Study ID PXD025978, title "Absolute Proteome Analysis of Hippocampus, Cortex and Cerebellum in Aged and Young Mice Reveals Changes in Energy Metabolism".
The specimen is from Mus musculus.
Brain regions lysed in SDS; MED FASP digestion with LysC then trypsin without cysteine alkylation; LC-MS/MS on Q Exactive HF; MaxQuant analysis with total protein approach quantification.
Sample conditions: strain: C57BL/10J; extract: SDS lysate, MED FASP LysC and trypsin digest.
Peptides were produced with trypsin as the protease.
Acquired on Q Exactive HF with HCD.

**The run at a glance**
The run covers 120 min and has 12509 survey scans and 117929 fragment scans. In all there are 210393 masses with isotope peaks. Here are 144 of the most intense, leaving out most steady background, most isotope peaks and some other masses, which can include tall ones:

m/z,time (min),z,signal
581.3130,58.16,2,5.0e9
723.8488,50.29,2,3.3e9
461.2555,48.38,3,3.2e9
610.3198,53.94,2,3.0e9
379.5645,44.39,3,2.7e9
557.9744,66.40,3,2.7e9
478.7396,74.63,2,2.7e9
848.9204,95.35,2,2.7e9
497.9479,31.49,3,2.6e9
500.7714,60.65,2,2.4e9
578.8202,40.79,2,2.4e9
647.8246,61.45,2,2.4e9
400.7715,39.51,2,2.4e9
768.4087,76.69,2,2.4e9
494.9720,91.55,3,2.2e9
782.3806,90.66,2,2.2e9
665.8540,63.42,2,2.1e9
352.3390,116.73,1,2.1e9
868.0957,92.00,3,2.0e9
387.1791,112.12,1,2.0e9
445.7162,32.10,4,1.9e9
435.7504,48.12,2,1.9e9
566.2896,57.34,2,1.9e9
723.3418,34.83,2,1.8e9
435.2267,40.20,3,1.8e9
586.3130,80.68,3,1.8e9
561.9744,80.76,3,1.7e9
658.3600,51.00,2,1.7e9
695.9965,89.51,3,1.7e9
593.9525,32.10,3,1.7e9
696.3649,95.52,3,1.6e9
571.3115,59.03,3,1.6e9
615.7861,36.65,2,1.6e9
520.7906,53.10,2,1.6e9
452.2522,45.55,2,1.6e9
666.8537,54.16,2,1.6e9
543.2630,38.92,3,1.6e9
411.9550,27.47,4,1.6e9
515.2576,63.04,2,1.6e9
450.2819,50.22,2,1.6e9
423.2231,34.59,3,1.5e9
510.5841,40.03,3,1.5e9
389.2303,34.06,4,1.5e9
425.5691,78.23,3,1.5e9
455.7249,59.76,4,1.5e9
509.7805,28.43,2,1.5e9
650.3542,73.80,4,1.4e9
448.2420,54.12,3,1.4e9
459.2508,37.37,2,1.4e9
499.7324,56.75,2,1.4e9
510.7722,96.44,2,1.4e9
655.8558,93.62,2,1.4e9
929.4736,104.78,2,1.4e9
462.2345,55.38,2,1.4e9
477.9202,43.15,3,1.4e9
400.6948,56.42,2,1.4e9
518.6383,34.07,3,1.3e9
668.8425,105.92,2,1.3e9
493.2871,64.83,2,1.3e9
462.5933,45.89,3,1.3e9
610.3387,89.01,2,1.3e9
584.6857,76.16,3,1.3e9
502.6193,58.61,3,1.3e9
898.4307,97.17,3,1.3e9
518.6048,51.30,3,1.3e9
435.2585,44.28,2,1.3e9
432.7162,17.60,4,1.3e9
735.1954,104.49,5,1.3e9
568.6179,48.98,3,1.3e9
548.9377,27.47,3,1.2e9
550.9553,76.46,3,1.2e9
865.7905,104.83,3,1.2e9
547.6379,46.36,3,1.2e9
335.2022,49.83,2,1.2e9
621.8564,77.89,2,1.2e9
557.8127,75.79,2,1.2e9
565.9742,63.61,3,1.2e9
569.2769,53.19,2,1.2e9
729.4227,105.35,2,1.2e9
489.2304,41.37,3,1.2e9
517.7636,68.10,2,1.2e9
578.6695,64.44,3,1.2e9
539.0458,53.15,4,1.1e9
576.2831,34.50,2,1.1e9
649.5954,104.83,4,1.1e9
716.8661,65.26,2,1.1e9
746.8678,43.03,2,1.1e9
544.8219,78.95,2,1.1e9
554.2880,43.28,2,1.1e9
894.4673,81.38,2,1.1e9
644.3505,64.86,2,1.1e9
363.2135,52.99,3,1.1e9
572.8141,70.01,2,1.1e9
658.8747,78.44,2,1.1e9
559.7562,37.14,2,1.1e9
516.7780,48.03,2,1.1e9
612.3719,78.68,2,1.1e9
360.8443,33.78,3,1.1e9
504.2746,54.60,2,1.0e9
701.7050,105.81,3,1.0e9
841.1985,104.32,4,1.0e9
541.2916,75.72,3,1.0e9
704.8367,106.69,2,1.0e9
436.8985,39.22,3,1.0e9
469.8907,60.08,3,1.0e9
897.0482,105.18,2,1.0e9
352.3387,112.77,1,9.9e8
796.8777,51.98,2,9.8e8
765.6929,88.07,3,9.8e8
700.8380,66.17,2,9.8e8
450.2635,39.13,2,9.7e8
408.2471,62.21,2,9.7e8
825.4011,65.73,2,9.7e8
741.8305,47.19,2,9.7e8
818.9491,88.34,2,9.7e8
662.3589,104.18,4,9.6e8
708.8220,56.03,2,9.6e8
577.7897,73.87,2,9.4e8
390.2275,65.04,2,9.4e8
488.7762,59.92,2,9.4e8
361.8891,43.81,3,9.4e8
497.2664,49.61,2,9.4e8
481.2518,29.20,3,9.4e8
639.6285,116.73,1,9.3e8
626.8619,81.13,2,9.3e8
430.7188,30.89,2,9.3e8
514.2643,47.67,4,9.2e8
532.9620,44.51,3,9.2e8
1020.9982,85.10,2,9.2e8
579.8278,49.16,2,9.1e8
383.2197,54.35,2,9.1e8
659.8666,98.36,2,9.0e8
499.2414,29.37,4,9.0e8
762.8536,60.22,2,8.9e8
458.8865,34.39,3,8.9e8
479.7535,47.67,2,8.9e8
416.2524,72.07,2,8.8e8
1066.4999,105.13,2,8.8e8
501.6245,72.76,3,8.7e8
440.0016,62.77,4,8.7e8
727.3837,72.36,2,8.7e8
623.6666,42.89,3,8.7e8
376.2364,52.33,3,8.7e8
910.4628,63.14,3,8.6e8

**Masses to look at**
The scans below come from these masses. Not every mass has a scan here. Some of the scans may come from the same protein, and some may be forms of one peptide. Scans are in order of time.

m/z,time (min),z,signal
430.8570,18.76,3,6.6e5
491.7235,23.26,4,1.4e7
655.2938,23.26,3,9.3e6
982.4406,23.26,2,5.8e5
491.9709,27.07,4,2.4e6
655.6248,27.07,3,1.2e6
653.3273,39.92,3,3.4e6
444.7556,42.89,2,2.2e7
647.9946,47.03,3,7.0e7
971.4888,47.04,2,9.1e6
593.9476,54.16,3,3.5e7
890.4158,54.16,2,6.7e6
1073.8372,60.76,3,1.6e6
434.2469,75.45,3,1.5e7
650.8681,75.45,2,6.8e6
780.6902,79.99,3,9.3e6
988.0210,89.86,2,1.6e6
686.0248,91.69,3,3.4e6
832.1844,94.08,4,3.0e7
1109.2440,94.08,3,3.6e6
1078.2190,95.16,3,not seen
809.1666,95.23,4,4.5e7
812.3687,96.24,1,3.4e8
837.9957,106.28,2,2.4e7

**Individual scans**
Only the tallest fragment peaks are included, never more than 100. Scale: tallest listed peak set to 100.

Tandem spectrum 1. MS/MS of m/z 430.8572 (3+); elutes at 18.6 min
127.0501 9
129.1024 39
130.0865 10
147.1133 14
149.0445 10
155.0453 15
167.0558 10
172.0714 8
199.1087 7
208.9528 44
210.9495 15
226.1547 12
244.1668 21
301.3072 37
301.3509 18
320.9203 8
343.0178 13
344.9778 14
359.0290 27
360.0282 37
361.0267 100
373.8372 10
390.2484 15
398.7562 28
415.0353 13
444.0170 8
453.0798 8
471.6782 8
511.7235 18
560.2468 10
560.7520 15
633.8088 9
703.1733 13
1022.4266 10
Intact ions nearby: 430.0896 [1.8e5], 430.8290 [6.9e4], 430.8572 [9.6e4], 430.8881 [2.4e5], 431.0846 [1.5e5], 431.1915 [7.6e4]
Peak labels:
* 147.1133 = y1
* 390.2484 = y3
* 1022.4266 = y9
* 511.7235 = y9^2+
* 560.2468 = y10^2+
* 373.8372 = y10^3+
* 172.0714 = b2
* 129.1024 = y1-H2O
* 130.0865 = y1-NH3
* 155.0453 = b2-NH3
Call: GNPPECGMDSRK
Probability correct: 90%
Close rivals: none
From: Microtubule-associated protein (Map4, E9PZ43)

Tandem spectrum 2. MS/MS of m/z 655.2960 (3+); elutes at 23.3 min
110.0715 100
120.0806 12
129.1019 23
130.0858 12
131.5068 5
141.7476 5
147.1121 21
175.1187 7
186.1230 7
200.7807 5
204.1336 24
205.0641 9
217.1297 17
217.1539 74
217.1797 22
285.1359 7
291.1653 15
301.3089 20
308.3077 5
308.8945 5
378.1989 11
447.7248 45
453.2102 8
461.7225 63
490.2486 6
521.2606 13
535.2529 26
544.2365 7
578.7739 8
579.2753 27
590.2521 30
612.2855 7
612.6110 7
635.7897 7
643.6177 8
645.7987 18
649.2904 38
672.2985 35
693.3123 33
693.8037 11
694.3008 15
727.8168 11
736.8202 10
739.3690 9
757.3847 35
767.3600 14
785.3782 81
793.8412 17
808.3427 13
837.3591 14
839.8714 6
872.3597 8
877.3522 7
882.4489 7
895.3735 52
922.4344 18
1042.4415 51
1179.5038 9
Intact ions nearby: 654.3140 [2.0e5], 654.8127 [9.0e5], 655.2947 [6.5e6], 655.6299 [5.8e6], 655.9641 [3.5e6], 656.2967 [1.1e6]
Peak labels:
* 147.1121 = y1
* 204.1336 = y2
* 291.1653 = y3
* 378.1989 = y4
* 579.2753 = y6
* 694.3008 = y7
* 808.3427 = y8
* 895.3735 = y9
* 1042.4415 = y10
* 1179.5038 = y11
* 590.2521 = y11^2+
* 839.8714 = y15^2+
* 612.2855 = y16^3+
* 544.2365 = b4
* 672.2985 = b5
* 785.3782 = b6
* 922.4344 = b7
* 461.7225 = b7^2+
* 535.2529 = b8^2+
* 578.7739 = b9^2+
* 635.7897 = b10^2+
* 693.3123 = b11^2+
* 736.8202 = b12^2+
* 793.8412 = b13^2+
* 837.3591 = b14^2+
* 129.1019 = y1-H2O
* 130.0858 = y1-NH3
* 186.1230 = y2-H2O
* 877.3522 = y9-H2O
* 767.3600 = b6-H2O
* 453.2102 = b7-NH3^2+
* 727.8168 = b12-H2O^2+
* 872.3597 = b15-NH3^2+
* 757.3847 = a6
* 649.2904 = prec-H2O^3+
* 285.1359 = int(HF)
* 110.0715 = imm(H)
* 120.0806 = imm(F)
Call: EREEQIHFSNDSNSSGK
Probability correct: 99%
Close rivals: none
From: Microtubule-associated protein (Map4, E9PZ43)

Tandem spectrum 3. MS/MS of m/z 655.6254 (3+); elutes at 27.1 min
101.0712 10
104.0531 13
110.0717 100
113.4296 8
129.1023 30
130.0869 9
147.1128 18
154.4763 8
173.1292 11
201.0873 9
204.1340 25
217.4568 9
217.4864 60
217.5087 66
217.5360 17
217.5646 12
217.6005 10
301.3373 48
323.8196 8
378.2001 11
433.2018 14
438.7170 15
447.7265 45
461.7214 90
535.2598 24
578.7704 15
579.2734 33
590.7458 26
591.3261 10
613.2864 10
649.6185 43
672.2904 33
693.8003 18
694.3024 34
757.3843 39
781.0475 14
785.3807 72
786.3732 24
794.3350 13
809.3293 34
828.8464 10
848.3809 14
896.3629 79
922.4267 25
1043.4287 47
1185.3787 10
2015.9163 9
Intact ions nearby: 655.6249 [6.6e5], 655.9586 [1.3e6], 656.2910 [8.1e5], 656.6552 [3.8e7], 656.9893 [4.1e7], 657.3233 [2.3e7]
Against scan 2, this peptide measures about 0.99 Da heavier. Shared peaks include scan 2's b7^2+, b8^2+, b9^2+, y1, y2, y4, y6 and y7. Moved by the same mass, divided by the ion's charge: scan 2's b11^2+ to 693.8003, b13^2+ to 794.3350, y8 to 809.3293, y9 to 896.3629, y10 to 1043.4287.
Peak labels:
* 147.1128 = y1
* 204.1340 = y2
* 378.2001 = y4
* 579.2734 = y6
* 694.3024 = y7
* 809.3293 = y8
* 896.3629 = y9
* 1043.4287 = y10
* 590.7458 = y11^2+
* 672.2904 = b5
* 785.3807 = b6
* 922.4267 = b7
* 461.7214 = b7^2+
* 535.2598 = b8^2+
* 578.7704 = b9^2+
* 693.8003 = b11^2+
* 794.3350 = b13^2+
* 129.1023 = y1-H2O
* 130.0869 = y1-NH3
* 828.8464 = b14-H2O^2+
* 757.3843 = a6
* 649.6185 = prec-H2O^3+
* 101.0712 = imm(Q)
* 110.0717 = imm(H)
Call: EREEQIHFSN(deam)DSNSSGK
Probability correct: 99%
Close rivals: none
From: Microtubule-associated protein (Map4, E9PZ43)

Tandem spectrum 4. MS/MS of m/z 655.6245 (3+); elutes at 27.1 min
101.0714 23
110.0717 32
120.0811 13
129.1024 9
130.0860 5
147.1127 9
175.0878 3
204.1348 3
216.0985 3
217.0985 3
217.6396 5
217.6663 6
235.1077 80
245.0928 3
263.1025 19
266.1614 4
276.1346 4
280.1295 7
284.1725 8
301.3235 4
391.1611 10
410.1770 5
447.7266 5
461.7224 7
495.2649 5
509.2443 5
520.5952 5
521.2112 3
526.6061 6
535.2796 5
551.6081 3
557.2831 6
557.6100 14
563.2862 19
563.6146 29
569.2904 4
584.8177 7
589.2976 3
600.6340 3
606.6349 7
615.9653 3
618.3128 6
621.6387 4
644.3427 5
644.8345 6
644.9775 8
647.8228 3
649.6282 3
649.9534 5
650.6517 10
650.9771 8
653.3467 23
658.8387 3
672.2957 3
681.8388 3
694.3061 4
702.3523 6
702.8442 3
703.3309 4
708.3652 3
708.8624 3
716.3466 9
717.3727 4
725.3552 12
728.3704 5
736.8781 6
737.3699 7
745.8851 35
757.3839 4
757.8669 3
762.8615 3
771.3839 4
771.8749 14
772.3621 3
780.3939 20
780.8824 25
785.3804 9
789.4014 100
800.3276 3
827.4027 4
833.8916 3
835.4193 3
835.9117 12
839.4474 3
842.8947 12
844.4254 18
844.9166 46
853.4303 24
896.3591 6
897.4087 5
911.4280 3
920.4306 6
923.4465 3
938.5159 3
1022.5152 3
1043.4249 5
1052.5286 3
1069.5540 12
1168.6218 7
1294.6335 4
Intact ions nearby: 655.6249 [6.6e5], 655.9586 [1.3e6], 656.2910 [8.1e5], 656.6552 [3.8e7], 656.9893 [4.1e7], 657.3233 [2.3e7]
Same precursor as scan 3 and at about the same time. Shared peaks include scan 3's b5, b6, b7^2+, y1, y2, y7, y9 and y10.
Peak labels:
* 147.1127 = y1
* 204.1348 = y2
* 694.3061 = y7
* 896.3591 = y9
* 1043.4249 = y10
* 672.2957 = b5
* 785.3804 = b6
* 461.7224 = b7^2+
* 129.1024 = y1-H2O
* 130.0860 = y1-NH3
* 757.3839 = a6
* 649.6282 = prec-H2O^3+
* 649.9534 = prec-NH3^3+
* 101.0714 = imm(Q)
* 110.0717 = imm(H)
* 120.0811 = imm(F)
Call: EREEQIHFSN(deam)DSNSSGK
Probability correct: 70%
Close rivals: EREEQIHFSNDSN(deam)SSGK (confidence 5%); another sequence or form (confidence 25%)
From: Microtubule-associated protein (Map4, E9PZ43), if the peptide is right

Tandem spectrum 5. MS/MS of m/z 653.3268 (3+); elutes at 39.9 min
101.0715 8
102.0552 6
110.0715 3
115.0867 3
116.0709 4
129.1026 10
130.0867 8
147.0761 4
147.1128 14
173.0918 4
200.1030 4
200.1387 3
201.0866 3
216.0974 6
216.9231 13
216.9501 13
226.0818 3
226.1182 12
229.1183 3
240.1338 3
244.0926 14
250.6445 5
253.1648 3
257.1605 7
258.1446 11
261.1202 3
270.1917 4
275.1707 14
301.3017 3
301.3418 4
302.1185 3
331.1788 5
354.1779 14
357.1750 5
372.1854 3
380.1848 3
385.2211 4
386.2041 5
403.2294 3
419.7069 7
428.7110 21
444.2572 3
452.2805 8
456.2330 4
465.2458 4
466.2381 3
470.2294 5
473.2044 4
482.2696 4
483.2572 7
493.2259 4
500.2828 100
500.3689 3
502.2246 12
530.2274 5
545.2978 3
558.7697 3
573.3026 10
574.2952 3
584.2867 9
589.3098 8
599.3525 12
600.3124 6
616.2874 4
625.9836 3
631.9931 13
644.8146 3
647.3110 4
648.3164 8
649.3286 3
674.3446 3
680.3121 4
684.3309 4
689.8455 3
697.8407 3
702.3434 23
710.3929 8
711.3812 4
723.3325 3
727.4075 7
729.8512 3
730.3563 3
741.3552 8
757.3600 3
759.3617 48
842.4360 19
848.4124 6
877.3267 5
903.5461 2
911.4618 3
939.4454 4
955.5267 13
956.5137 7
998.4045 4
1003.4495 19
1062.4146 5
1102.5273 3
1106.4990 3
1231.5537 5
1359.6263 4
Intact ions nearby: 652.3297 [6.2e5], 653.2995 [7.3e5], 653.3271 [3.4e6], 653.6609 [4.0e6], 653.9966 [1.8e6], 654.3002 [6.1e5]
Peak labels:
* 147.1128 = y1
* 275.1707 = y2
* 403.2294 = y3
* 500.2828 = y4
* 250.6445 = y4^2+
* 599.3525 = y5
* 727.4075 = y6
* 842.4360 = y7
* 955.5267 = y8
* 600.3124 = y10^2+
* 270.1917 = b2
* 444.2572 = b4
* 573.3026 = b5
* 702.3434 = b6
* 759.3617 = b7
* 380.1848 = b7^2+
* 428.7110 = b8^2+
* 1003.4495 = b9
* 502.2246 = b9^2+
* 558.7697 = b10^2+
* 1231.5537 = b11
* 616.2874 = b11^2+
* 1359.6263 = b12
* 680.3121 = b12^2+
* 729.8512 = b13^2+
* 129.1026 = y1-H2O
* 130.0867 = y1-NH3
* 257.1605 = y2-H2O
* 258.1446 = y2-NH3
* 385.2211 = y3-H2O
* 386.2041 = y3-NH3
* 482.2696 = y4-H2O
* 483.2572 = y4-NH3
* 253.1648 = b2-NH3
* 684.3309 = b6-H2O
* 741.3552 = b7-H2O
* 419.7069 = b8-H2O^2+
* 493.2259 = b9-H2O^2+
* 674.3446 = a6
* 631.9931 = prec-CH4SO^3+
* 216.0974 = int(DQ-CO)
* 226.1182 = int(PQ)
* 229.1183 = int(LD)
* 244.0926 = int(DQ)
* 302.1185 = int(GPM(ox))
* 354.1779 = int(PQQ)
* 357.1750 = int(LDQ)
* 473.2044 = int(PM(ox)LD)
* 101.0715 = imm(Q)
* 102.0552 = imm(E)
* 730.3563 = b13^2+ isotope
Call: LRSSEEGPM(ox)LDQVPQQK
Probability correct: 99%
Close rivals: none
From: Microtubule-associated protein (Map4, E9PZ43)

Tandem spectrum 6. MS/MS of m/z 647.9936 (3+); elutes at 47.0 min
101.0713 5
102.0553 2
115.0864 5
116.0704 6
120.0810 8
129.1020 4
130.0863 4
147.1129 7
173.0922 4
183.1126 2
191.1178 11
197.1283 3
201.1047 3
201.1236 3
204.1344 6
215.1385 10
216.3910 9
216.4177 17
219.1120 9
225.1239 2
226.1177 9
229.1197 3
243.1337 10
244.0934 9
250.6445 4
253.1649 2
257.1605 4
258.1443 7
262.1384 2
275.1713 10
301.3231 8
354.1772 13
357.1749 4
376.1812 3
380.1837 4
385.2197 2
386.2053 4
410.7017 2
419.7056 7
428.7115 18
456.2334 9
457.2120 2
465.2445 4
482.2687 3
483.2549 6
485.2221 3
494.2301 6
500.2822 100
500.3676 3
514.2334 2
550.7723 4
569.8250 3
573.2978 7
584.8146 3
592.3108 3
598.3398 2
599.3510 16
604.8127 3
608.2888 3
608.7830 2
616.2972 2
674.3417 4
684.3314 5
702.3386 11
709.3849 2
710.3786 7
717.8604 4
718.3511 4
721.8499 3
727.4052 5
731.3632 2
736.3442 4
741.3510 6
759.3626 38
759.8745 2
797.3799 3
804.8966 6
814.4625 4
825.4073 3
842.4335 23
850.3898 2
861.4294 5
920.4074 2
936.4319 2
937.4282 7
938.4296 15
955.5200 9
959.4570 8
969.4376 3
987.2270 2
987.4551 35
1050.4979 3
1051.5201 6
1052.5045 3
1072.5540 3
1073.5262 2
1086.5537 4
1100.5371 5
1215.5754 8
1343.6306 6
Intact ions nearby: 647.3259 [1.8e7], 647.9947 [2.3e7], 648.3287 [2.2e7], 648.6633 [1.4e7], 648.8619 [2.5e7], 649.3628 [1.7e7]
Against scan 5, the neutral mass is about 16.00 Da lighter. Shared peaks include that scan's y1, y2, y4, y4^2+, y5, y6, y7 and y8. Shifted by that mass, divided by the ion's charge: that scan's b9 to 987.4551, b9^2+ to 494.2301, b10^2+ to 550.7723, b11 to 1215.5754, b11^2+ to 608.2888.
Peak labels:
* 147.1129 = y1
* 275.1713 = y2
* 500.2822 = y4
* 250.6445 = y4^2+
* 599.3510 = y5
* 727.4052 = y6
* 842.4335 = y7
* 955.5200 = y8
* 1086.5537 = y9
* 592.3108 = y10^2+
* 573.2978 = b5
* 702.3386 = b6
* 759.3626 = b7
* 380.1837 = b7^2+
* 428.7115 = b8^2+
* 987.4551 = b9
* 494.2301 = b9^2+
* 1100.5371 = b10
* 550.7723 = b10^2+
* 1215.5754 = b11
* 608.2888 = b11^2+
* 1343.6306 = b12
* 721.8499 = b13^2+
* 129.1020 = y1-H2O
* 130.0863 = y1-NH3
* 257.1605 = y2-H2O
* 258.1443 = y2-NH3
* 385.2197 = y3-H2O
* 386.2053 = y3-NH3
* 482.2687 = y4-H2O
* 483.2549 = y4-NH3
* 710.3786 = y6-NH3
* 825.4073 = y7-NH3
* 253.1649 = b2-NH3
* 684.3314 = b6-H2O
* 741.3510 = b7-H2O
* 419.7056 = b8-H2O^2+
* 969.4376 = b9-H2O
* 485.2221 = b9-H2O^2+
* 674.3417 = a6
* 731.3632 = a7
* 959.4570 = a9
* 197.1283 = int(VP)
* 201.1236 = int(LD-CO)
* 226.1177 = int(PQ)
* 229.1197 = int(LD)
* 244.0934 = int(DQ)
* 354.1772 = int(PQQ)
* 357.1749 = int(LDQ)
* 457.2120 = int(PMLD)
* 101.0713 = imm(Q)
* 102.0553 = imm(E)
Call: LRSSEEGPMLDQVPQQK
Probability correct: 99%
Close rivals: none
From: Microtubule-associated protein (Map4, E9PZ43)

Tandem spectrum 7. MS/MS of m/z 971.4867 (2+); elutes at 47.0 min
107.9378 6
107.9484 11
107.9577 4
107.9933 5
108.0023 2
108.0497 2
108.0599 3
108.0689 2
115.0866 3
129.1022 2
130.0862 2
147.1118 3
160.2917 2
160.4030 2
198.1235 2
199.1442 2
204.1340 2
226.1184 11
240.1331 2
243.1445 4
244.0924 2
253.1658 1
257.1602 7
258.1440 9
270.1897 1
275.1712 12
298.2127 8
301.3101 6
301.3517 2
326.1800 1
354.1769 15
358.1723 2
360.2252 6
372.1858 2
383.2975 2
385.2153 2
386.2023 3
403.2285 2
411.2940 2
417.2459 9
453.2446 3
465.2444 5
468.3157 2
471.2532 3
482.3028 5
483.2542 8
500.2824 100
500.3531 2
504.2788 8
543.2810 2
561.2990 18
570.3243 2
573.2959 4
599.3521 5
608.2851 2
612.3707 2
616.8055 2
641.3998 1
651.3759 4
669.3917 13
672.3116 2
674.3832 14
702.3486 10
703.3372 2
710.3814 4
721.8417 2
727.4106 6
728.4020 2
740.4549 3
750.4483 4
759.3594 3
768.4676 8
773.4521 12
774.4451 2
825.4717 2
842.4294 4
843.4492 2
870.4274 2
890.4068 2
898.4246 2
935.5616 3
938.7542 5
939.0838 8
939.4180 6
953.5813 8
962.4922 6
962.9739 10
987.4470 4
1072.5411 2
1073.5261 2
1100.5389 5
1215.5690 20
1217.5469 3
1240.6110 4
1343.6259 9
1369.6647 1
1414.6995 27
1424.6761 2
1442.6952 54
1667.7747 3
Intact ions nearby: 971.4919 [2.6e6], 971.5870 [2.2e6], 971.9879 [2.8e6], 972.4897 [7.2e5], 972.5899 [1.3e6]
The same neutral mass as scan 6, at another charge and at about the same time. Recurring here: that scan's b12, b13^2+, y1, y2, y4, y5, y6 and y7.
Peak labels:
* 147.1118 = y1
* 275.1712 = y2
* 403.2285 = y3
* 500.2824 = y4
* 599.3521 = y5
* 727.4106 = y6
* 842.4294 = y7
* 1240.6110 = y11
* 1369.6647 = y12
* 270.1897 = b2
* 573.2959 = b5
* 702.3486 = b6
* 759.3594 = b7
* 987.4470 = b9
* 1100.5389 = b10
* 1215.5690 = b11
* 608.2851 = b11^2+
* 1343.6259 = b12
* 672.3116 = b12^2+
* 1442.6952 = b13
* 721.8417 = b13^2+
* 1667.7747 = b15
* 898.4246 = b16^2+
* 129.1022 = y1-H2O
* 130.0862 = y1-NH3
* 257.1602 = y2-H2O
* 258.1440 = y2-NH3
* 385.2153 = y3-H2O
* 386.2023 = y3-NH3
* 483.2542 = y4-NH3
* 710.3814 = y6-NH3
* 253.1658 = b2-NH3
* 1424.6761 = b13-H2O
* 1072.5411 = a10
* 1414.6995 = a13
* 962.4922 = prec-H2O^2+
* 962.9739 = prec-NH3^2+
* 198.1235 = int(PQ-CO)
* 226.1184 = int(PQ)
* 244.0924 = int(DQ)
* 354.1769 = int(PQQ)
* 453.2446 = int(QVPQ)
Call: LRSSEEGPMLDQVPQQK
Probability correct: 99%
Close rivals: none
From: Microtubule-associated protein (Map4, E9PZ43)

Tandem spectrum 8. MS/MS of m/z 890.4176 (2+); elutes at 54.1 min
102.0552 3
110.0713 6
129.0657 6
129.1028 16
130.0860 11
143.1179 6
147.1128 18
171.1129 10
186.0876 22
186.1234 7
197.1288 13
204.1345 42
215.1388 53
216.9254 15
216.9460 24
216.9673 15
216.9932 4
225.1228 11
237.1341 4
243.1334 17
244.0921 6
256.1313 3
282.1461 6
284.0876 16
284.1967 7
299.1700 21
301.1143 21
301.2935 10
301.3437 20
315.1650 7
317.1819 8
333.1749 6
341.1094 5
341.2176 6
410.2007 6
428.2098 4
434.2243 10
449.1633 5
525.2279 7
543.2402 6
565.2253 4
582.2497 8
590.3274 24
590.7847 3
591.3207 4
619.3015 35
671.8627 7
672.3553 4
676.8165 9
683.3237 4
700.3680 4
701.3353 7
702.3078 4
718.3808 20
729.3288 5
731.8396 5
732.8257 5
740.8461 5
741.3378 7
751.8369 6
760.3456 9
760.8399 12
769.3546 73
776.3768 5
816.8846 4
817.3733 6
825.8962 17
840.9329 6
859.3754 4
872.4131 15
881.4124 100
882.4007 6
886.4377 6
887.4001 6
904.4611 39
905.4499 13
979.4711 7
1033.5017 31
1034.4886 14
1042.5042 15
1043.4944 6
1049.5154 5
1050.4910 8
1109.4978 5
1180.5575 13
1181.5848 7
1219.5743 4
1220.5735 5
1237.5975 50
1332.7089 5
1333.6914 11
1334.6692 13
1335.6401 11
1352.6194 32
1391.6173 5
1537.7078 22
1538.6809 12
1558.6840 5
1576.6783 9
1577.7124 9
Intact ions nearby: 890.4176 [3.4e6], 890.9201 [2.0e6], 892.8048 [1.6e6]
Peak labels:
* 147.1128 = y1
* 204.1345 = y2
* 333.1749 = y3
* 434.2243 = y4
* 590.3274 = y5
* 718.3808 = y6
* 904.4611 = y7
* 1033.5017 = y8
* 1180.5575 = y9
* 590.7847 = y9^2+
* 1237.5975 = y10
* 619.3015 = y10^2+
* 1352.6194 = y11
* 676.8165 = y11^2+
* 740.8461 = y12^2+
* 1537.7078 = y13
* 769.3546 = y13^2+
* 825.8962 = y14^2+
* 243.1334 = b2
* 428.2098 = b4
* 543.2402 = b5
* 1576.6783 = b13
* 817.3733 = b14^2+
* 129.1028 = y1-H2O
* 130.0860 = y1-NH3
* 186.1234 = y2-H2O
* 315.1650 = y3-H2O
* 700.3680 = y6-H2O
* 886.4377 = y7-H2O
* 1219.5743 = y10-H2O
* 1220.5735 = y10-NH3
* 731.8396 = y12-H2O^2+
* 760.3456 = y13-H2O^2+
* 760.8399 = y13-NH3^2+
* 816.8846 = y14-H2O^2+
* 225.1228 = b2-H2O
* 282.1461 = b3-H2O
* 410.2007 = b4-H2O
* 525.2279 = b5-H2O
* 582.2497 = b6-H2O
* 729.3288 = b7-H2O
* 1558.6840 = b13-H2O
* 102.0552 = a1
* 215.1388 = a2
* 881.4124 = prec-H2O^2+
* 143.1179 = int(IG-CO)
* 171.1129 = int(IG)
* 186.0876 = int(GQ)
* 244.0921 = int(QD)
* 299.1700 = int(IGQ)
* 301.1143 = int(GQD)
* 449.1633 = int(DGFE)
Call: EIGQDGFEWQRTEGK
Probability correct: 99%
Close rivals: none
From: Microtubule-associated protein (Map4, E9PZ43)

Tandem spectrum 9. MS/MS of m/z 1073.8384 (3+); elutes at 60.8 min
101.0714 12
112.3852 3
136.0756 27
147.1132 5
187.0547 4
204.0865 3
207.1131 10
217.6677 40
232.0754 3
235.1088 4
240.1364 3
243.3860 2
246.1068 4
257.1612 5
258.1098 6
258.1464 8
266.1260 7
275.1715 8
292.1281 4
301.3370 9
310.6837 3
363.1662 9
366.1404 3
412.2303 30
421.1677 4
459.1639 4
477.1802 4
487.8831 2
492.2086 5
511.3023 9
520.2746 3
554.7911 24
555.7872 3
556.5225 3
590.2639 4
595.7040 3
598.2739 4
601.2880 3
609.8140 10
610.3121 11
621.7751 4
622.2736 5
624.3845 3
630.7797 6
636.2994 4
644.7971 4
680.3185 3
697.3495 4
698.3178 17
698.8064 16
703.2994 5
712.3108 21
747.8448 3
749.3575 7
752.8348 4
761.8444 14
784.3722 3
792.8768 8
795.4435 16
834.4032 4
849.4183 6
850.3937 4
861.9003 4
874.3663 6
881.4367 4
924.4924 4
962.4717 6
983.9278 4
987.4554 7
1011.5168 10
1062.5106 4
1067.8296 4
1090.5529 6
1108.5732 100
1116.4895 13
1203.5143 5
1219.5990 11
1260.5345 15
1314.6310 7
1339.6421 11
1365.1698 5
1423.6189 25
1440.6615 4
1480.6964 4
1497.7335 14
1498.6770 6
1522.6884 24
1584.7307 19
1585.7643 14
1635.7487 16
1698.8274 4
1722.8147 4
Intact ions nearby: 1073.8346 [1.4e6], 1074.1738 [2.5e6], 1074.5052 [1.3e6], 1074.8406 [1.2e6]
Peak labels:
* 147.1132 = y1
* 275.1715 = y2
* 412.2303 = y3
* 511.3023 = y4
* 624.3845 = y5
* 795.4435 = y7
* 924.4924 = y8
* 1011.5168 = y9
* 1108.5732 = y10
* 554.7911 = y10^2+
* 1339.6421 = y12
* 1497.7335 = y14
* 749.3575 = y14^2+
* 1584.7307 = y15
* 792.8768 = y15^2+
* 849.4183 = y16^2+
* 235.1088 = b2
* 363.1662 = b3
* 492.2086 = b4
* 874.3663 = b8
* 987.4554 = b9
* 1116.4895 = b10
* 1203.5143 = b11
* 1260.5345 = b12
* 630.7797 = b12^2+
* 1423.6189 = b13
* 712.3108 = b13^2+
* 1522.6884 = b14
* 761.8444 = b14^2+
* 1635.7487 = b15
* 1722.8147 = b16
* 861.9003 = b16^2+
* 257.1612 = y2-H2O
* 258.1464 = y2-NH3
* 1090.5529 = y10-H2O
* 1219.5990 = y11-NH3
* 609.8140 = y11-H2O^2+
* 610.3121 = y11-NH3^2+
* 1480.6964 = y14-NH3
* 784.3722 = y15-NH3^2+
* 621.7751 = b12-H2O^2+
* 622.2736 = b12-NH3^2+
* 703.2994 = b13-H2O^2+
* 752.8348 = b14-H2O^2+
* 983.9278 = b19-NH3^2+
* 207.1131 = a2
* 1067.8296 = prec-H2O^3+
* 232.0754 = int(CQ)
* 246.1068 = int(TSG)
* 258.1098 = int(QE)
* 266.1260 = int(HQ)
* 292.1281 = int(YQ)
* 101.0714 = imm(Q)
* 136.0756 = imm(Y)
Call: AYQETSGHLESGYVISGTCQPSEGNLVHQK
Probability correct: 99%
Close rivals: none
From: Microtubule-associated protein (Map4, E9PZ43)

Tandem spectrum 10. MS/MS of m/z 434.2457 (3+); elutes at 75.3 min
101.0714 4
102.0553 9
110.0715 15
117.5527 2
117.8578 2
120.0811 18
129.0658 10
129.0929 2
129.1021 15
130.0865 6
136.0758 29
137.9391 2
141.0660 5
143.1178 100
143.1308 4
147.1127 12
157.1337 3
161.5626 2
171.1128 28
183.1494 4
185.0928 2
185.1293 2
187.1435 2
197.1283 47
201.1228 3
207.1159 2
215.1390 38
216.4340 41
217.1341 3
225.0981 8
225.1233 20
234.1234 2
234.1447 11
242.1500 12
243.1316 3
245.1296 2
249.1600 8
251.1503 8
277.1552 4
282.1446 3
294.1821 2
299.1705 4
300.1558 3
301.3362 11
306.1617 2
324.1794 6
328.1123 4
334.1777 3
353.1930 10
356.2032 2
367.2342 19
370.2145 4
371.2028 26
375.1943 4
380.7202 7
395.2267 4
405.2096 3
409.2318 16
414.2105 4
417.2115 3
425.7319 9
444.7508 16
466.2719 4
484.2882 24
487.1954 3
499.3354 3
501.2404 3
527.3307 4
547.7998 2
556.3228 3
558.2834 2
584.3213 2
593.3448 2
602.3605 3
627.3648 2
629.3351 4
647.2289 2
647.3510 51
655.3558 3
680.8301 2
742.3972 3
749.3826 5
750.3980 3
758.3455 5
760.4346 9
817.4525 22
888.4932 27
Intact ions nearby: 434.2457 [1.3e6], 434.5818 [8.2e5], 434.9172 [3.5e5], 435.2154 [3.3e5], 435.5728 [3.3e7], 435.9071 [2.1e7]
Peak labels:
* 147.1127 = y1
* 234.1447 = y2
* 371.2028 = y3
* 484.2882 = y4
* 647.3510 = y5
* 324.1794 = y5^2+
* 760.4346 = y6
* 380.7202 = y6^2+
* 409.2318 = y7^2+
* 888.4932 = y8
* 444.7508 = y8^2+
* 243.1316 = b2
* 300.1558 = b3
* 817.4525 = b8
* 129.1021 = y1-H2O
* 130.0865 = y1-NH3
* 353.1930 = y3-H2O
* 629.3351 = y5-H2O
* 225.1233 = b2-H2O
* 282.1446 = b3-H2O
* 395.2267 = b4-H2O
* 102.0553 = a1
* 215.1390 = a2
* 101.0714 = int(AG-CO)
* 129.0658 = int(AG)
* 143.1178 = int(LG-CO)
* 157.1337 = int(IA-CO)
* 171.1128 = int(LG)
* 185.1293 = int(IA)
* 225.0981 = int(HS)
* 242.1500 = int(GIA)
* 249.1600 = int(LY-CO)
* 251.1503 = int(LH)
* 277.1552 = int(LY)
* 299.1705 = int(GIAG)
* 334.1777 = int(GLY)
* 414.2105 = int(YLH)
* 110.0715 = imm(H)
* 136.0758 = imm(Y)
Call: ELGIAGLYLHSK
Probability correct: 99%
Close rivals: none
From: Microtubule-associated protein (Map4, E9PZ43)

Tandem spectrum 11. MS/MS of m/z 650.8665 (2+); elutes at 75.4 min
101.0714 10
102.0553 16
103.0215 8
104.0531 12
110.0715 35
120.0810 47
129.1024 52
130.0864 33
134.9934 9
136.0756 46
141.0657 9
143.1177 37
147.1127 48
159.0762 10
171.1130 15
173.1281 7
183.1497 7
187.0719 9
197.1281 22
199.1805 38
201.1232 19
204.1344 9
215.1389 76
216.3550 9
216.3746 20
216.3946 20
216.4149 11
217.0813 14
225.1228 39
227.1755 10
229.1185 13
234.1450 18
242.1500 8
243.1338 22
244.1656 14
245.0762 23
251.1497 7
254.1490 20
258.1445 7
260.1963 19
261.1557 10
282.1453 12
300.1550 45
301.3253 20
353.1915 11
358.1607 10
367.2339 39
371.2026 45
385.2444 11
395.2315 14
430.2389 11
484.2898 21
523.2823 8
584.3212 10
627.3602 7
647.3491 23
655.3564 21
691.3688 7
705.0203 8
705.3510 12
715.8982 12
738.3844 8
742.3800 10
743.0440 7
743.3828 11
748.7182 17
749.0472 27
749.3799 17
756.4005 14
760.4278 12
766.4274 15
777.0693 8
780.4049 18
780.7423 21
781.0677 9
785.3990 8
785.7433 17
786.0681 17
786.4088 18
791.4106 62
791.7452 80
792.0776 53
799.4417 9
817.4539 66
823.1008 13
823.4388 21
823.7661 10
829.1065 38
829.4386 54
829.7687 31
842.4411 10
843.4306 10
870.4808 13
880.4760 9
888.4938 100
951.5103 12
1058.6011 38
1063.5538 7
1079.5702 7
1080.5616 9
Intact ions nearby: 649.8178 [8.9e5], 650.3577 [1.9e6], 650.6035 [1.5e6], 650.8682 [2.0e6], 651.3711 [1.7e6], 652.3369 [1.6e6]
The same neutral mass as scan 10, in a different charge state and at about the same time. Recurring here: that scan's b8, y1, y2, y3, y4, y5, y6 and y8.
Peak labels:
* 147.1127 = y1
* 234.1450 = y2
* 371.2026 = y3
* 484.2898 = y4
* 647.3491 = y5
* 760.4278 = y6
* 888.4938 = y8
* 1058.6011 = y10
* 243.1338 = b2
* 300.1550 = b3
* 817.4539 = b8
* 129.1024 = y1-H2O
* 130.0864 = y1-NH3
* 353.1915 = y3-H2O
* 870.4808 = y8-H2O
* 225.1228 = b2-H2O
* 282.1453 = b3-H2O
* 395.2315 = b4-H2O
* 523.2823 = b6-H2O
* 799.4417 = b8-H2O
* 102.0553 = a1
* 215.1389 = a2
* 242.1500 = int(GIA)
* 110.0715 = imm(H)
* 136.0756 = imm(Y)
Call: ELGIAGLYLHSK
Probability correct: 99%
Close rivals: none
From: Microtubule-associated protein (Map4, E9PZ43)

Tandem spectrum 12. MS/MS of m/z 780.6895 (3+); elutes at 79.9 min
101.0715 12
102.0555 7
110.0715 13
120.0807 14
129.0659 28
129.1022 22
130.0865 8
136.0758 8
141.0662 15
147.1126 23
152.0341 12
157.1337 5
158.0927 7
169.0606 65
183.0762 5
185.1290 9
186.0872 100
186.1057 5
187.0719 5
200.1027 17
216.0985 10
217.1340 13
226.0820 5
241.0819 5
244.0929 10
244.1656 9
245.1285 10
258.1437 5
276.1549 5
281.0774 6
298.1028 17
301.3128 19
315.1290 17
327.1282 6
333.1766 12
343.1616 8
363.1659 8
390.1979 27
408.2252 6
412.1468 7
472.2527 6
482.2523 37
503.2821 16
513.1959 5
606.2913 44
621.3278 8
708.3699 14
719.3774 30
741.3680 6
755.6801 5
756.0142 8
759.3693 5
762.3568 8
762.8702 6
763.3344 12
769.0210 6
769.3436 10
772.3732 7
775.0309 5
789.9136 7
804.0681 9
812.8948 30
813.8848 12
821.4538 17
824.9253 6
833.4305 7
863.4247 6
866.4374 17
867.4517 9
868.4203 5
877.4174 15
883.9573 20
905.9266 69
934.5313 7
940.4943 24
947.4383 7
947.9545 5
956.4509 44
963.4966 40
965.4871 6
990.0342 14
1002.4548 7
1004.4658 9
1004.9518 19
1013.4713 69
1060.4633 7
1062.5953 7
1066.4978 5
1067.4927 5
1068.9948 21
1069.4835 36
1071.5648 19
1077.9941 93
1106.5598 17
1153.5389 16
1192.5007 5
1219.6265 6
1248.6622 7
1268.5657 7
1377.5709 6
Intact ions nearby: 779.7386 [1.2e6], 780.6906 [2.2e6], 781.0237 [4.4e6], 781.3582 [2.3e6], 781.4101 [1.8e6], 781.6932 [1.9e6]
Peak labels:
* 147.1126 = y1
* 276.1549 = y2
* 333.1766 = y3
* 390.1979 = y4
* 503.2821 = y5
* 606.2913 = y6
* 719.3774 = y7
* 866.4374 = y8
* 963.4966 = y9
* 482.2523 = y9^2+
* 1066.4978 = y10
* 1153.5389 = y11
* 1268.5657 = y12
* 812.8948 = y15^2+
* 877.4174 = y16^2+
* 905.9266 = y17^2+
* 956.4509 = y18^2+
* 1013.4713 = y19^2+
* 1077.9941 = y20^2+
* 186.0872 = b2
* 315.1290 = b3
* 1377.5709 = b13
* 129.1022 = y1-H2O
* 130.0865 = y1-NH3
* 258.1437 = y2-H2O
* 947.4383 = y18-H2O^2+
* 1004.9518 = y19-NH3^2+
* 1068.9948 = y20-H2O^2+
* 1069.4835 = y20-NH3^2+
* 169.0606 = b2-NH3
* 298.1028 = b3-NH3
* 412.1468 = b4-NH3
* 513.1959 = b5-NH3
* 158.0927 = a2
* 187.0719 = int(GE)
* 216.0985 = int(NT)
* 217.1340 = int(PF-CO)
* 226.0820 = int(EN-H2O)
* 244.0929 = int(EN)
* 245.1285 = int(PF)
* 472.2527 = int(TRVD)
* 101.0715 = imm(Q)
* 102.0555 = imm(E)
* 120.0807 = imm(F)
* 1067.4927 = y10 isotope
Call: GQENTGETRVDSCPFICLGGEK
Probability correct: 99%
Close rivals: none
From: Microtubule-associated protein (Map4, E9PZ43)

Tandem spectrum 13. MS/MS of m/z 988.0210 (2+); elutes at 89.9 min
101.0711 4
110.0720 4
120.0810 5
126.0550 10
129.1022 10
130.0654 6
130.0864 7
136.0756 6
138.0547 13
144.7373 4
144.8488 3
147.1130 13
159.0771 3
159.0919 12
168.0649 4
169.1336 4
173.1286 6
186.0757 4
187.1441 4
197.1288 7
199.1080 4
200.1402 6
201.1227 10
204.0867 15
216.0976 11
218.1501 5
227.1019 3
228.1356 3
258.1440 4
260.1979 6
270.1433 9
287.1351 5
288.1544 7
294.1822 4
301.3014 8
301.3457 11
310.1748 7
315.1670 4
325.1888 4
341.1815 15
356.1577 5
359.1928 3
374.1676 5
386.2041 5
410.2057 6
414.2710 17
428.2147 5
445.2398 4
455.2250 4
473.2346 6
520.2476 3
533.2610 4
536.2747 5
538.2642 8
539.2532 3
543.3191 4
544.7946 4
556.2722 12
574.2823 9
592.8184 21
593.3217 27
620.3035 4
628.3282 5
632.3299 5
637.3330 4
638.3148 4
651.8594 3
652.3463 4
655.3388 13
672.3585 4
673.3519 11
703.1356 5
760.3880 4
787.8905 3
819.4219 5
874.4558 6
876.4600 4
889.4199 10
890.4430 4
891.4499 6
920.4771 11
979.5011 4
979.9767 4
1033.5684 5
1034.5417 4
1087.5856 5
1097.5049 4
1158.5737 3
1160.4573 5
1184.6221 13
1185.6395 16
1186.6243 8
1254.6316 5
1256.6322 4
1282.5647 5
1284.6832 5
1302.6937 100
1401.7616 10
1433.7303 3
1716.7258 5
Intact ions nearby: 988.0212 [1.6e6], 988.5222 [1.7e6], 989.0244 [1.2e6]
Peak labels:
* 147.1130 = y1
* 218.1501 = y2
* 414.2710 = y4
* 543.3191 = y5
* 672.3585 = y6
* 819.4219 = y7
* 920.4771 = y8
* 1033.5684 = y9
* 1302.6937 = y12
* 651.8594 = y12^2+
* 1401.7616 = y13
* 201.1227 = b2
* 288.1544 = b3
* 359.1928 = b4
* 574.2823 = b6
* 673.3519 = b7
* 129.1022 = y1-H2O
* 130.0864 = y1-NH3
* 200.1402 = y2-H2O
* 1284.6832 = y12-H2O
* 270.1433 = b3-H2O
* 341.1815 = b4-H2O
* 428.2147 = b5-H2O
* 556.2722 = b6-H2O
* 655.3388 = b7-H2O
* 173.1286 = a2
* 979.5011 = prec-NH3^2+
* 159.0771 = int(SA)
* 169.1336 = int(VP-CO)
* 197.1288 = int(VP)
* 199.1080 = int(PT)
* 216.0976 = int(SQ)
* 227.1019 = int(EP)
* 228.1356 = int(QV)
* 287.1351 = int(ASQ)
* 315.1670 = int(SQV)
* 325.1888 = int(QVP)
* 374.1676 = int(SASQ)
* 386.2041 = int(ASQV)
* 101.0711 = imm(Q)
* 120.0810 = imm(F)
Call: SLSASQVPTALTFEEPVAK
Probability correct: 99%
Close rivals: none
From: Microtubule-associated protein (Map4, E9PZ43)

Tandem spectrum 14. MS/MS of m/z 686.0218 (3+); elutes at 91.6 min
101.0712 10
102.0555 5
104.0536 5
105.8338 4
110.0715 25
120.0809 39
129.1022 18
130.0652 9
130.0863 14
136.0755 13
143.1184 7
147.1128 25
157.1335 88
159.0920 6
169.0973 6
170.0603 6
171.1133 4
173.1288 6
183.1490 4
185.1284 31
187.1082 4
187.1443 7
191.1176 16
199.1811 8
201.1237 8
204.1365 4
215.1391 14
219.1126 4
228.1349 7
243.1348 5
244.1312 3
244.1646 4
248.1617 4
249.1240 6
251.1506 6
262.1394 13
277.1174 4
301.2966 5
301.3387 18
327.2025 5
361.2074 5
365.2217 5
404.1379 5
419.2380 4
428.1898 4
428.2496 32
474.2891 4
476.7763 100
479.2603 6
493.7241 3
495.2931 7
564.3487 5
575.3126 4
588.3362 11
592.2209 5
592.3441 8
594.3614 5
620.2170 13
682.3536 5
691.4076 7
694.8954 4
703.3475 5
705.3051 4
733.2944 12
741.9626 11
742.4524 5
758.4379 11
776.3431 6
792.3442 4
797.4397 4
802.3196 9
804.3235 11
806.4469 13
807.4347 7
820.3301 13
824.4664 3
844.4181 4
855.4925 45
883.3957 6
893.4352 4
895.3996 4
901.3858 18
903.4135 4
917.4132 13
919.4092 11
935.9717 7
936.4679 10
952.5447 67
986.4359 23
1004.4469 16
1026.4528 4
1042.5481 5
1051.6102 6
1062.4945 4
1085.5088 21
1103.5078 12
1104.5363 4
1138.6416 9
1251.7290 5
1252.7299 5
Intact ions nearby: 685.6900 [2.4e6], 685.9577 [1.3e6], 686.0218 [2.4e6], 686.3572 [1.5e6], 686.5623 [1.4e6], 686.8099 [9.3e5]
Peak labels:
* 147.1128 = y1
* 262.1394 = y2
* 361.2074 = y3
* 474.2891 = y4
* 588.3362 = y5
* 758.4379 = y7
* 855.4925 = y8
* 428.2496 = y8^2+
* 952.5447 = y9
* 476.7763 = y9^2+
* 1051.6102 = y10
* 1138.6416 = y11
* 1251.7290 = y12
* 694.8954 = y13^2+
* 935.9717 = y17^2+
* 185.1284 = b2
* 804.3235 = b7
* 917.4132 = b8
* 1004.4469 = b9
* 1103.5078 = b10
* 129.1022 = y1-H2O
* 130.0863 = y1-NH3
* 244.1312 = y2-H2O
* 986.4359 = b9-H2O
* 493.7241 = b9-H2O^2+
* 1085.5088 = b10-H2O
* 157.1335 = a2
* 244.1646 = a3
* 776.3431 = a7
* 143.1184 = int(AV-CO)
* 169.0973 = int(PA)
* 171.1133 = int(AV)
* 173.1288 = int(LS-CO)
* 187.1082 = int(SV)
* 201.1237 = int(LS)
* 228.1349 = int(NL)
* 251.1506 = int(HL)
* 327.2025 = int(VNL)
* 404.1379 = int(CYH)
* 479.2603 = int(PPAVN)
* 495.2931 = int(PAVNL)
* 592.3441 = int(PPAVNL)
* 594.3614 = int(PAVNLV)
* 102.0555 = imm(E)
* 110.0715 = imm(H)
* 136.0755 = imm(Y)
* 936.4679 = y17^2+ isotope
* 1252.7299 = y12 isotope
Call: ALSECYHLSVPPAVNLVDK as its M+1 isotope
Probability correct: 99%
Close rivals: none
From: Microtubule-associated protein (Map4, E9PZ43)

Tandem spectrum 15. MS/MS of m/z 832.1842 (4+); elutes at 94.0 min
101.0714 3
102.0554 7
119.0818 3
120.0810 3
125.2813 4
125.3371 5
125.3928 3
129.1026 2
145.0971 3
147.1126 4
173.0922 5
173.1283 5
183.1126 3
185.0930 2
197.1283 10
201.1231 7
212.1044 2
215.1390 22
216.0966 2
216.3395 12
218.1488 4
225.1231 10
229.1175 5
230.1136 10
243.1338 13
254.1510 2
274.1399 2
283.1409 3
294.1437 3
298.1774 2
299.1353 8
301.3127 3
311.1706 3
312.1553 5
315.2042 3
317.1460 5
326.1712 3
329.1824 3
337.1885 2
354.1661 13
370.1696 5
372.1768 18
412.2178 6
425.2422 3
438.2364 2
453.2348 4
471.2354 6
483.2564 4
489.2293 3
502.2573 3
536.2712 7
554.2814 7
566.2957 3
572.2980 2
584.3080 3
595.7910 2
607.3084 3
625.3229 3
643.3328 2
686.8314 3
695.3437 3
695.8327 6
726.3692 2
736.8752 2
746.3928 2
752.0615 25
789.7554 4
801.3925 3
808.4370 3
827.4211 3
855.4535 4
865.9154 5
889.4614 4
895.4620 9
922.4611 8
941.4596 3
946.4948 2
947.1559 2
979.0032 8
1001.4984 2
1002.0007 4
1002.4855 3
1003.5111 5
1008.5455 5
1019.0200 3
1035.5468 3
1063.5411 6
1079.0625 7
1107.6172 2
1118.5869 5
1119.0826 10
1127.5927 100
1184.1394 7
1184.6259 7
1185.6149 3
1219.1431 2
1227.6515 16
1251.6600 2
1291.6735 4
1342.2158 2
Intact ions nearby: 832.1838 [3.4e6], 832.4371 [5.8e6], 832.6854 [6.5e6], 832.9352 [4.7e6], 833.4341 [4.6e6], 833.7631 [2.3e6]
Peak labels:
* 147.1126 = y1
* 218.1488 = y2
* 946.4948 = y8
* 1003.5111 = y9
* 502.2573 = y9^2+
* 736.8752 = y13^2+
* 801.3925 = y14^2+
* 865.9154 = y15^2+
* 922.4611 = y16^2+
* 979.0032 = y17^2+
* 1035.5468 = y18^2+
* 1079.0625 = y19^2+
* 1127.5927 = y20^2+
* 752.0615 = y20^3+
* 1184.1394 = y21^2+
* 789.7554 = y21^3+
* 1227.6515 = y22^2+
* 1291.6735 = y23^2+
* 243.1338 = b2
* 372.1768 = b3
* 572.2980 = b5
* 643.3328 = b6
* 129.1026 = y1-H2O
* 201.1231 = y2-NH3
* 329.1824 = y3-H2O
* 1118.5869 = y20-H2O^2+
* 1119.0826 = y20-NH3^2+
* 1219.1431 = y22-NH3^2+
* 225.1231 = b2-H2O
* 354.1661 = b3-H2O
* 453.2348 = b4-H2O
* 554.2814 = b5-H2O
* 625.3229 = b6-H2O
* 726.3692 = b7-H2O
* 941.4596 = b9-H2O
* 102.0554 = a1
* 215.1390 = a2
* 145.0971 = int(TA-CO)
* 173.0922 = int(TA)
* 185.0930 = int(PS)
* 212.1044 = int(TQ-H2O)
* 216.0966 = int(QS)
* 229.1175 = int(EV)
* 230.1136 = int(TQ)
* 274.1399 = int(TAT)
* 298.1774 = int(SIP)
* 299.1353 = int(TQS-H2O)
* 317.1460 = int(TQS)
* 101.0714 = imm(Q)
Call: EIEVTATQSIPSLLLEETPRDGVSRQEEAK
Probability correct: 99%
Close rivals: none
From: Microtubule-associated protein (Map4, E9PZ43)
Looks chimeric with: QDVFRSLQDTAEVLSLENHPAK, charge 3, m/z 833.09; its peaks: y3 315.2042, y6 695.3437, y7 808.4370, y8 895.4620, y9 1008.5455, y10 1107.6172

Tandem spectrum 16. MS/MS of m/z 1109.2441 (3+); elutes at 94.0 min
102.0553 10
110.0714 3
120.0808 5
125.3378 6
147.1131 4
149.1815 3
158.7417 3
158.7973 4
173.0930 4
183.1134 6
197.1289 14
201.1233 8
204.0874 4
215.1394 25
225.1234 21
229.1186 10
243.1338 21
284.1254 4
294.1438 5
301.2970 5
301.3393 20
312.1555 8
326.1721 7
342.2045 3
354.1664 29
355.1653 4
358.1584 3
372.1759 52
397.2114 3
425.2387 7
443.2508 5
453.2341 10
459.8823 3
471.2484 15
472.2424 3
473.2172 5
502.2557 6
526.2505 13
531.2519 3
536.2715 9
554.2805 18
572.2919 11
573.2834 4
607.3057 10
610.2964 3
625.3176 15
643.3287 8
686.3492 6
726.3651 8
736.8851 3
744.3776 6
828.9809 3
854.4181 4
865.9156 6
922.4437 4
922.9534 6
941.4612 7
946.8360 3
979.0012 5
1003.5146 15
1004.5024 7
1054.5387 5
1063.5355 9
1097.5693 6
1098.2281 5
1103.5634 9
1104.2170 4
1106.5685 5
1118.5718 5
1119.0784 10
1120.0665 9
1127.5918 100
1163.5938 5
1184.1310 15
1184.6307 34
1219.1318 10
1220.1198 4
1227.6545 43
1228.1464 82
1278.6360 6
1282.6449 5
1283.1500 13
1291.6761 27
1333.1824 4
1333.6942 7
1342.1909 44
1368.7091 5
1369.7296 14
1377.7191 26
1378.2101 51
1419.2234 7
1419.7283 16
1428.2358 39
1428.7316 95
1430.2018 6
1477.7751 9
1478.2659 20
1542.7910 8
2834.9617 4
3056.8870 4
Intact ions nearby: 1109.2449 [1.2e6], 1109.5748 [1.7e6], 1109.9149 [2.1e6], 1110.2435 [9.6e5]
Same neutral mass as scan 15, in a different charge state and at about the same time. The peaks in common include that scan's y13^2+, y15^2+, y16^2+, y17^2+, y20^2+, y21^2+, y22^2+ and y23^2+.
Peak labels:
* 147.1131 = y1
* 1003.5146 = y9
* 502.2557 = y9^2+
* 686.3492 = y12^2+
* 736.8851 = y13^2+
* 865.9156 = y15^2+
* 922.4437 = y16^2+
* 979.0012 = y17^2+
* 1127.5918 = y20^2+
* 1184.1310 = y21^2+
* 1227.6545 = y22^2+
* 1291.6761 = y23^2+
* 1342.1909 = y24^2+
* 1377.7191 = y25^2+
* 1428.2358 = y26^2+
* 1477.7751 = y27^2+
* 243.1338 = b2
* 372.1759 = b3
* 471.2484 = b4
* 572.2919 = b5
* 643.3287 = b6
* 744.3776 = b7
* 1369.7296 = b13
* 201.1233 = y2-NH3
* 1118.5718 = y20-H2O^2+
* 1119.0784 = y20-NH3^2+
* 1219.1318 = y22-NH3^2+
* 1282.6449 = y23-H2O^2+
* 1283.1500 = y23-NH3^2+
* 1333.1824 = y24-H2O^2+
* 1333.6942 = y24-NH3^2+
* 1368.7091 = y25-H2O^2+
* 1419.2234 = y26-H2O^2+
* 1419.7283 = y26-NH3^2+
* 225.1234 = b2-H2O
* 354.1664 = b3-H2O
* 453.2341 = b4-H2O
* 554.2805 = b5-H2O
* 625.3176 = b6-H2O
* 726.3651 = b7-H2O
* 854.4181 = b8-H2O
* 941.4612 = b9-H2O
* 1054.5387 = b10-H2O
* 102.0553 = a1
* 215.1394 = a2
* 443.2508 = a4
* 1103.5634 = prec-NH3^3+
* 173.0930 = int(TA)
* 229.1186 = int(EV)
* 342.2045 = int(IEV)
* 922.9534 = y16^2+ isotope
* 1184.6307 = y21^2+ isotope
* 1228.1464 = y22^2+ isotope
* 1378.2101 = y25^2+ isotope
* 1428.7316 = y26^2+ isotope
* 1478.2659 = y27^2+ isotope
Call: EIEVTATQSIPSLLLEETPRDGVSRQEEAK
Probability correct: 99%
Close rivals: none
From: Microtubule-associated protein (Map4, E9PZ43)

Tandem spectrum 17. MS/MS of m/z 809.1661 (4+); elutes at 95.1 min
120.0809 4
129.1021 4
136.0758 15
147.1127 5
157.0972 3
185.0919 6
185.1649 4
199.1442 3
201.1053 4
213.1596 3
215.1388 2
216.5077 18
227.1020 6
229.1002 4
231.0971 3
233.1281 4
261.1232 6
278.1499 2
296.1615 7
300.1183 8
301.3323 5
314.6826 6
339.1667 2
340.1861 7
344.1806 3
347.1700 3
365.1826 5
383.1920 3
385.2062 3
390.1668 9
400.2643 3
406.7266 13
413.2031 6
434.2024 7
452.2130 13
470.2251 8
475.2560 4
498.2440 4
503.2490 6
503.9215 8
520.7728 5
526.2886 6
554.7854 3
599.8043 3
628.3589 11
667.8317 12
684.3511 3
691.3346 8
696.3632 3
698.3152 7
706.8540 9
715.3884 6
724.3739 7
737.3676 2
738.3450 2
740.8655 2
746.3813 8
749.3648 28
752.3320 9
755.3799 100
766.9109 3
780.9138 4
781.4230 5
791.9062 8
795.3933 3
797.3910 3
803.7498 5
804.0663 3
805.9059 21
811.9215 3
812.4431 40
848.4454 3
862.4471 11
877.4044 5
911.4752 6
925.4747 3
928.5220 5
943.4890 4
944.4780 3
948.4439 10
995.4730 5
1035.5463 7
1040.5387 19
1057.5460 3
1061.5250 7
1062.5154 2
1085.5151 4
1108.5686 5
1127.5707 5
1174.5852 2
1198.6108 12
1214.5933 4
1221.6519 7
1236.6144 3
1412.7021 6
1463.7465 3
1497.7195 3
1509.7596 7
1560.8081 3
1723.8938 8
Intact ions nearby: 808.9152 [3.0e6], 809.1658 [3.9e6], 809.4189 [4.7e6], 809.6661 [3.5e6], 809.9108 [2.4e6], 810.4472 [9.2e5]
Peak labels:
* 147.1127 = y1
* 400.2643 = y3
* 628.3589 = y5
* 314.6826 = y5^2+
* 715.3884 = y6
* 812.4431 = y7
* 406.7266 = y7^2+
* 943.4890 = y8
* 1040.5387 = y9
* 520.7728 = y9^2+
* 1127.5707 = y10
* 1214.5933 = y11
* 1412.7021 = y13
* 706.8540 = y13^2+
* 1509.7596 = y14
* 755.3799 = y14^2+
* 503.9215 = y14^3+
* 811.9215 = y15^2+
* 261.1232 = b2
* 390.1668 = b3
* 503.2490 = b4
* 1085.5151 = b9
* 1198.6108 = b10
* 599.8043 = b10^2+
* 1497.7195 = b13
* 749.3648 = b13^2+
* 805.9059 = b14^2+
* 1723.8938 = b15
* 862.4471 = b15^2+
* 129.1021 = y1-H2O
* 925.4747 = y8-H2O
* 746.3813 = y14-H2O^2+
* 797.3910 = b14-NH3^2+
* 233.1281 = a2
* 475.2560 = a4
* 157.0972 = int(PS-CO)
* 185.0919 = int(PS)
* 201.1053 = int(PM-CO)
* 227.1020 = int(PE)
* 229.1002 = int(PM)
* 278.1499 = int(PPT-H2O)
* 296.1615 = int(PPT)
* 300.1183 = int(PSD)
* 340.1861 = int(PEL)
* 383.1920 = int(PPTS)
* 413.2031 = int(LPSD)
* 470.2251 = int(PPTSS)
* 526.2886 = int(PSDLL)
* 696.3632 = int(PAREEL)
* 136.0758 = imm(Y)
Call: YPELPAREELPSDLLPPTSSPMPSPMPRK as its M+1 isotope
Probability correct: 99%
Close rivals: none
From: Microtubule-associated protein (Map4, E9PZ43)

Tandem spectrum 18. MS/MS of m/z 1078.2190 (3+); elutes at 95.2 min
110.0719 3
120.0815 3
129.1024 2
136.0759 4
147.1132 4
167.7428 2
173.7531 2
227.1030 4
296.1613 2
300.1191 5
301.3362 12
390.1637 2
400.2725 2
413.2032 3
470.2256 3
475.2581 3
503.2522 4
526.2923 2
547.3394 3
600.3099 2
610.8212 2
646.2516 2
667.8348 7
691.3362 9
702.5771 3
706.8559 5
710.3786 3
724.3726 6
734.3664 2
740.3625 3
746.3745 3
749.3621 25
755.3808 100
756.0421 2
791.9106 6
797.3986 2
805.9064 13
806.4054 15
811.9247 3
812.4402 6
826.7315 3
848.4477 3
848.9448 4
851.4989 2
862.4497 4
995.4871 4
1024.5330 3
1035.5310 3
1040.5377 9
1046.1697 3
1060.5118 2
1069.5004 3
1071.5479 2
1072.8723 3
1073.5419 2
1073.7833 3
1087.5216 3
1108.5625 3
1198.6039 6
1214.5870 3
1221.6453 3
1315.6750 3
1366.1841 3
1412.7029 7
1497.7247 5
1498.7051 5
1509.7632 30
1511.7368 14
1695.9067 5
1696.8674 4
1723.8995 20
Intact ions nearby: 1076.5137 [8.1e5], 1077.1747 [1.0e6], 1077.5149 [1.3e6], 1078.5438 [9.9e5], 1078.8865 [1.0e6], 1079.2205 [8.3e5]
Peak labels:
* 147.1132 = y1
* 400.2725 = y3
* 812.4402 = y7
* 1040.5377 = y9
* 1214.5870 = y11
* 1315.6750 = y12
* 1412.7029 = y13
* 706.8559 = y13^2+
* 1509.7632 = y14
* 755.3808 = y14^2+
* 811.9247 = y15^2+
* 390.1637 = b3
* 503.2522 = b4
* 600.3099 = b5
* 1198.6039 = b10
* 1497.7247 = b13
* 749.3621 = b13^2+
* 805.9064 = b14^2+
* 1723.8995 = b15
* 862.4497 = b15^2+
* 129.1024 = y1-H2O
* 746.3745 = y14-H2O^2+
* 470.2256 = b8-NH3^2+
* 740.3625 = b13-H2O^2+
* 797.3986 = b14-NH3^2+
* 475.2581 = a4
* 1695.9067 = a15
* 227.1030 = int(PE)
* 296.1613 = int(PPT)
* 300.1191 = int(PSD)
* 413.2032 = int(LPSD)
* 136.0759 = imm(Y)
* 806.4054 = b14^2+ isotope
Call: YPELPAREELPSDLLPPTSSPMPSPMPRK
Probability correct: 99%
Close rivals: none
From: Microtubule-associated protein (Map4, E9PZ43)

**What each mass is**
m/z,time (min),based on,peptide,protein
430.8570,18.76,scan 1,GNPPECGMDSRK,Map4
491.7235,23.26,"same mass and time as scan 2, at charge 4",EREEQIHFSNDSNSSGK,Map4
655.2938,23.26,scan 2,EREEQIHFSNDSNSSGK,Map4
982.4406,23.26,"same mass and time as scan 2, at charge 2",EREEQIHFSNDSNSSGK,Map4
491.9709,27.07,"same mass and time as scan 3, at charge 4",EREEQIHFSN(deam)DSNSSGK,Map4
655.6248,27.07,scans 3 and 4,EREEQIHFSN(deam)DSNSSGK,Map4
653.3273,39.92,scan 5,LRSSEEGPM(ox)LDQVPQQK,Map4
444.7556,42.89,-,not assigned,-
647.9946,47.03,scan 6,LRSSEEGPMLDQVPQQK,Map4
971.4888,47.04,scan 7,LRSSEEGPMLDQVPQQK,Map4
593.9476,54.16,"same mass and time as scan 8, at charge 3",EIGQDGFEWQRTEGK,Map4
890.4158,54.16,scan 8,EIGQDGFEWQRTEGK,Map4
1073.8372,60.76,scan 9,AYQETSGHLESGYVISGTCQPSEGNLVHQK,Map4
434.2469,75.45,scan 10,ELGIAGLYLHSK,Map4
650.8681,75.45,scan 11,ELGIAGLYLHSK,Map4
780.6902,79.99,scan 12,GQENTGETRVDSCPFICLGGEK,Map4
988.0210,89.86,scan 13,SLSASQVPTALTFEEPVAK,Map4
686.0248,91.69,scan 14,ALSECYHLSVPPAVNLVDK as its M+1 isotope,Map4
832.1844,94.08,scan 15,EIEVTATQSIPSLLLEETPRDGVSRQEEAK,Map4
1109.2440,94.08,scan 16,EIEVTATQSIPSLLLEETPRDGVSRQEEAK,Map4
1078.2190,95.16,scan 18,YPELPAREELPSDLLPPTSSPMPSPMPRK,Map4
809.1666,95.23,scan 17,YPELPAREELPSDLLPPTSSPMPSPMPRK as its M+1 isotope,Map4
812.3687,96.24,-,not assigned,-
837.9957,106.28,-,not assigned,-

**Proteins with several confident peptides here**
- Scans 1, 2, 3, 5, 6, 7, 8, 9, 10, 11, 12, 13, 14, 15, 16, 17 and 18: 11 peptides of Microtubule-associated protein (Map4, E9PZ43). These scans cover residues 25-51, 100-129, 274-290, 296-343, 372-407, 409-420, 433-454 and 464-493 of its 933 residues. Scan 4 may belong here too.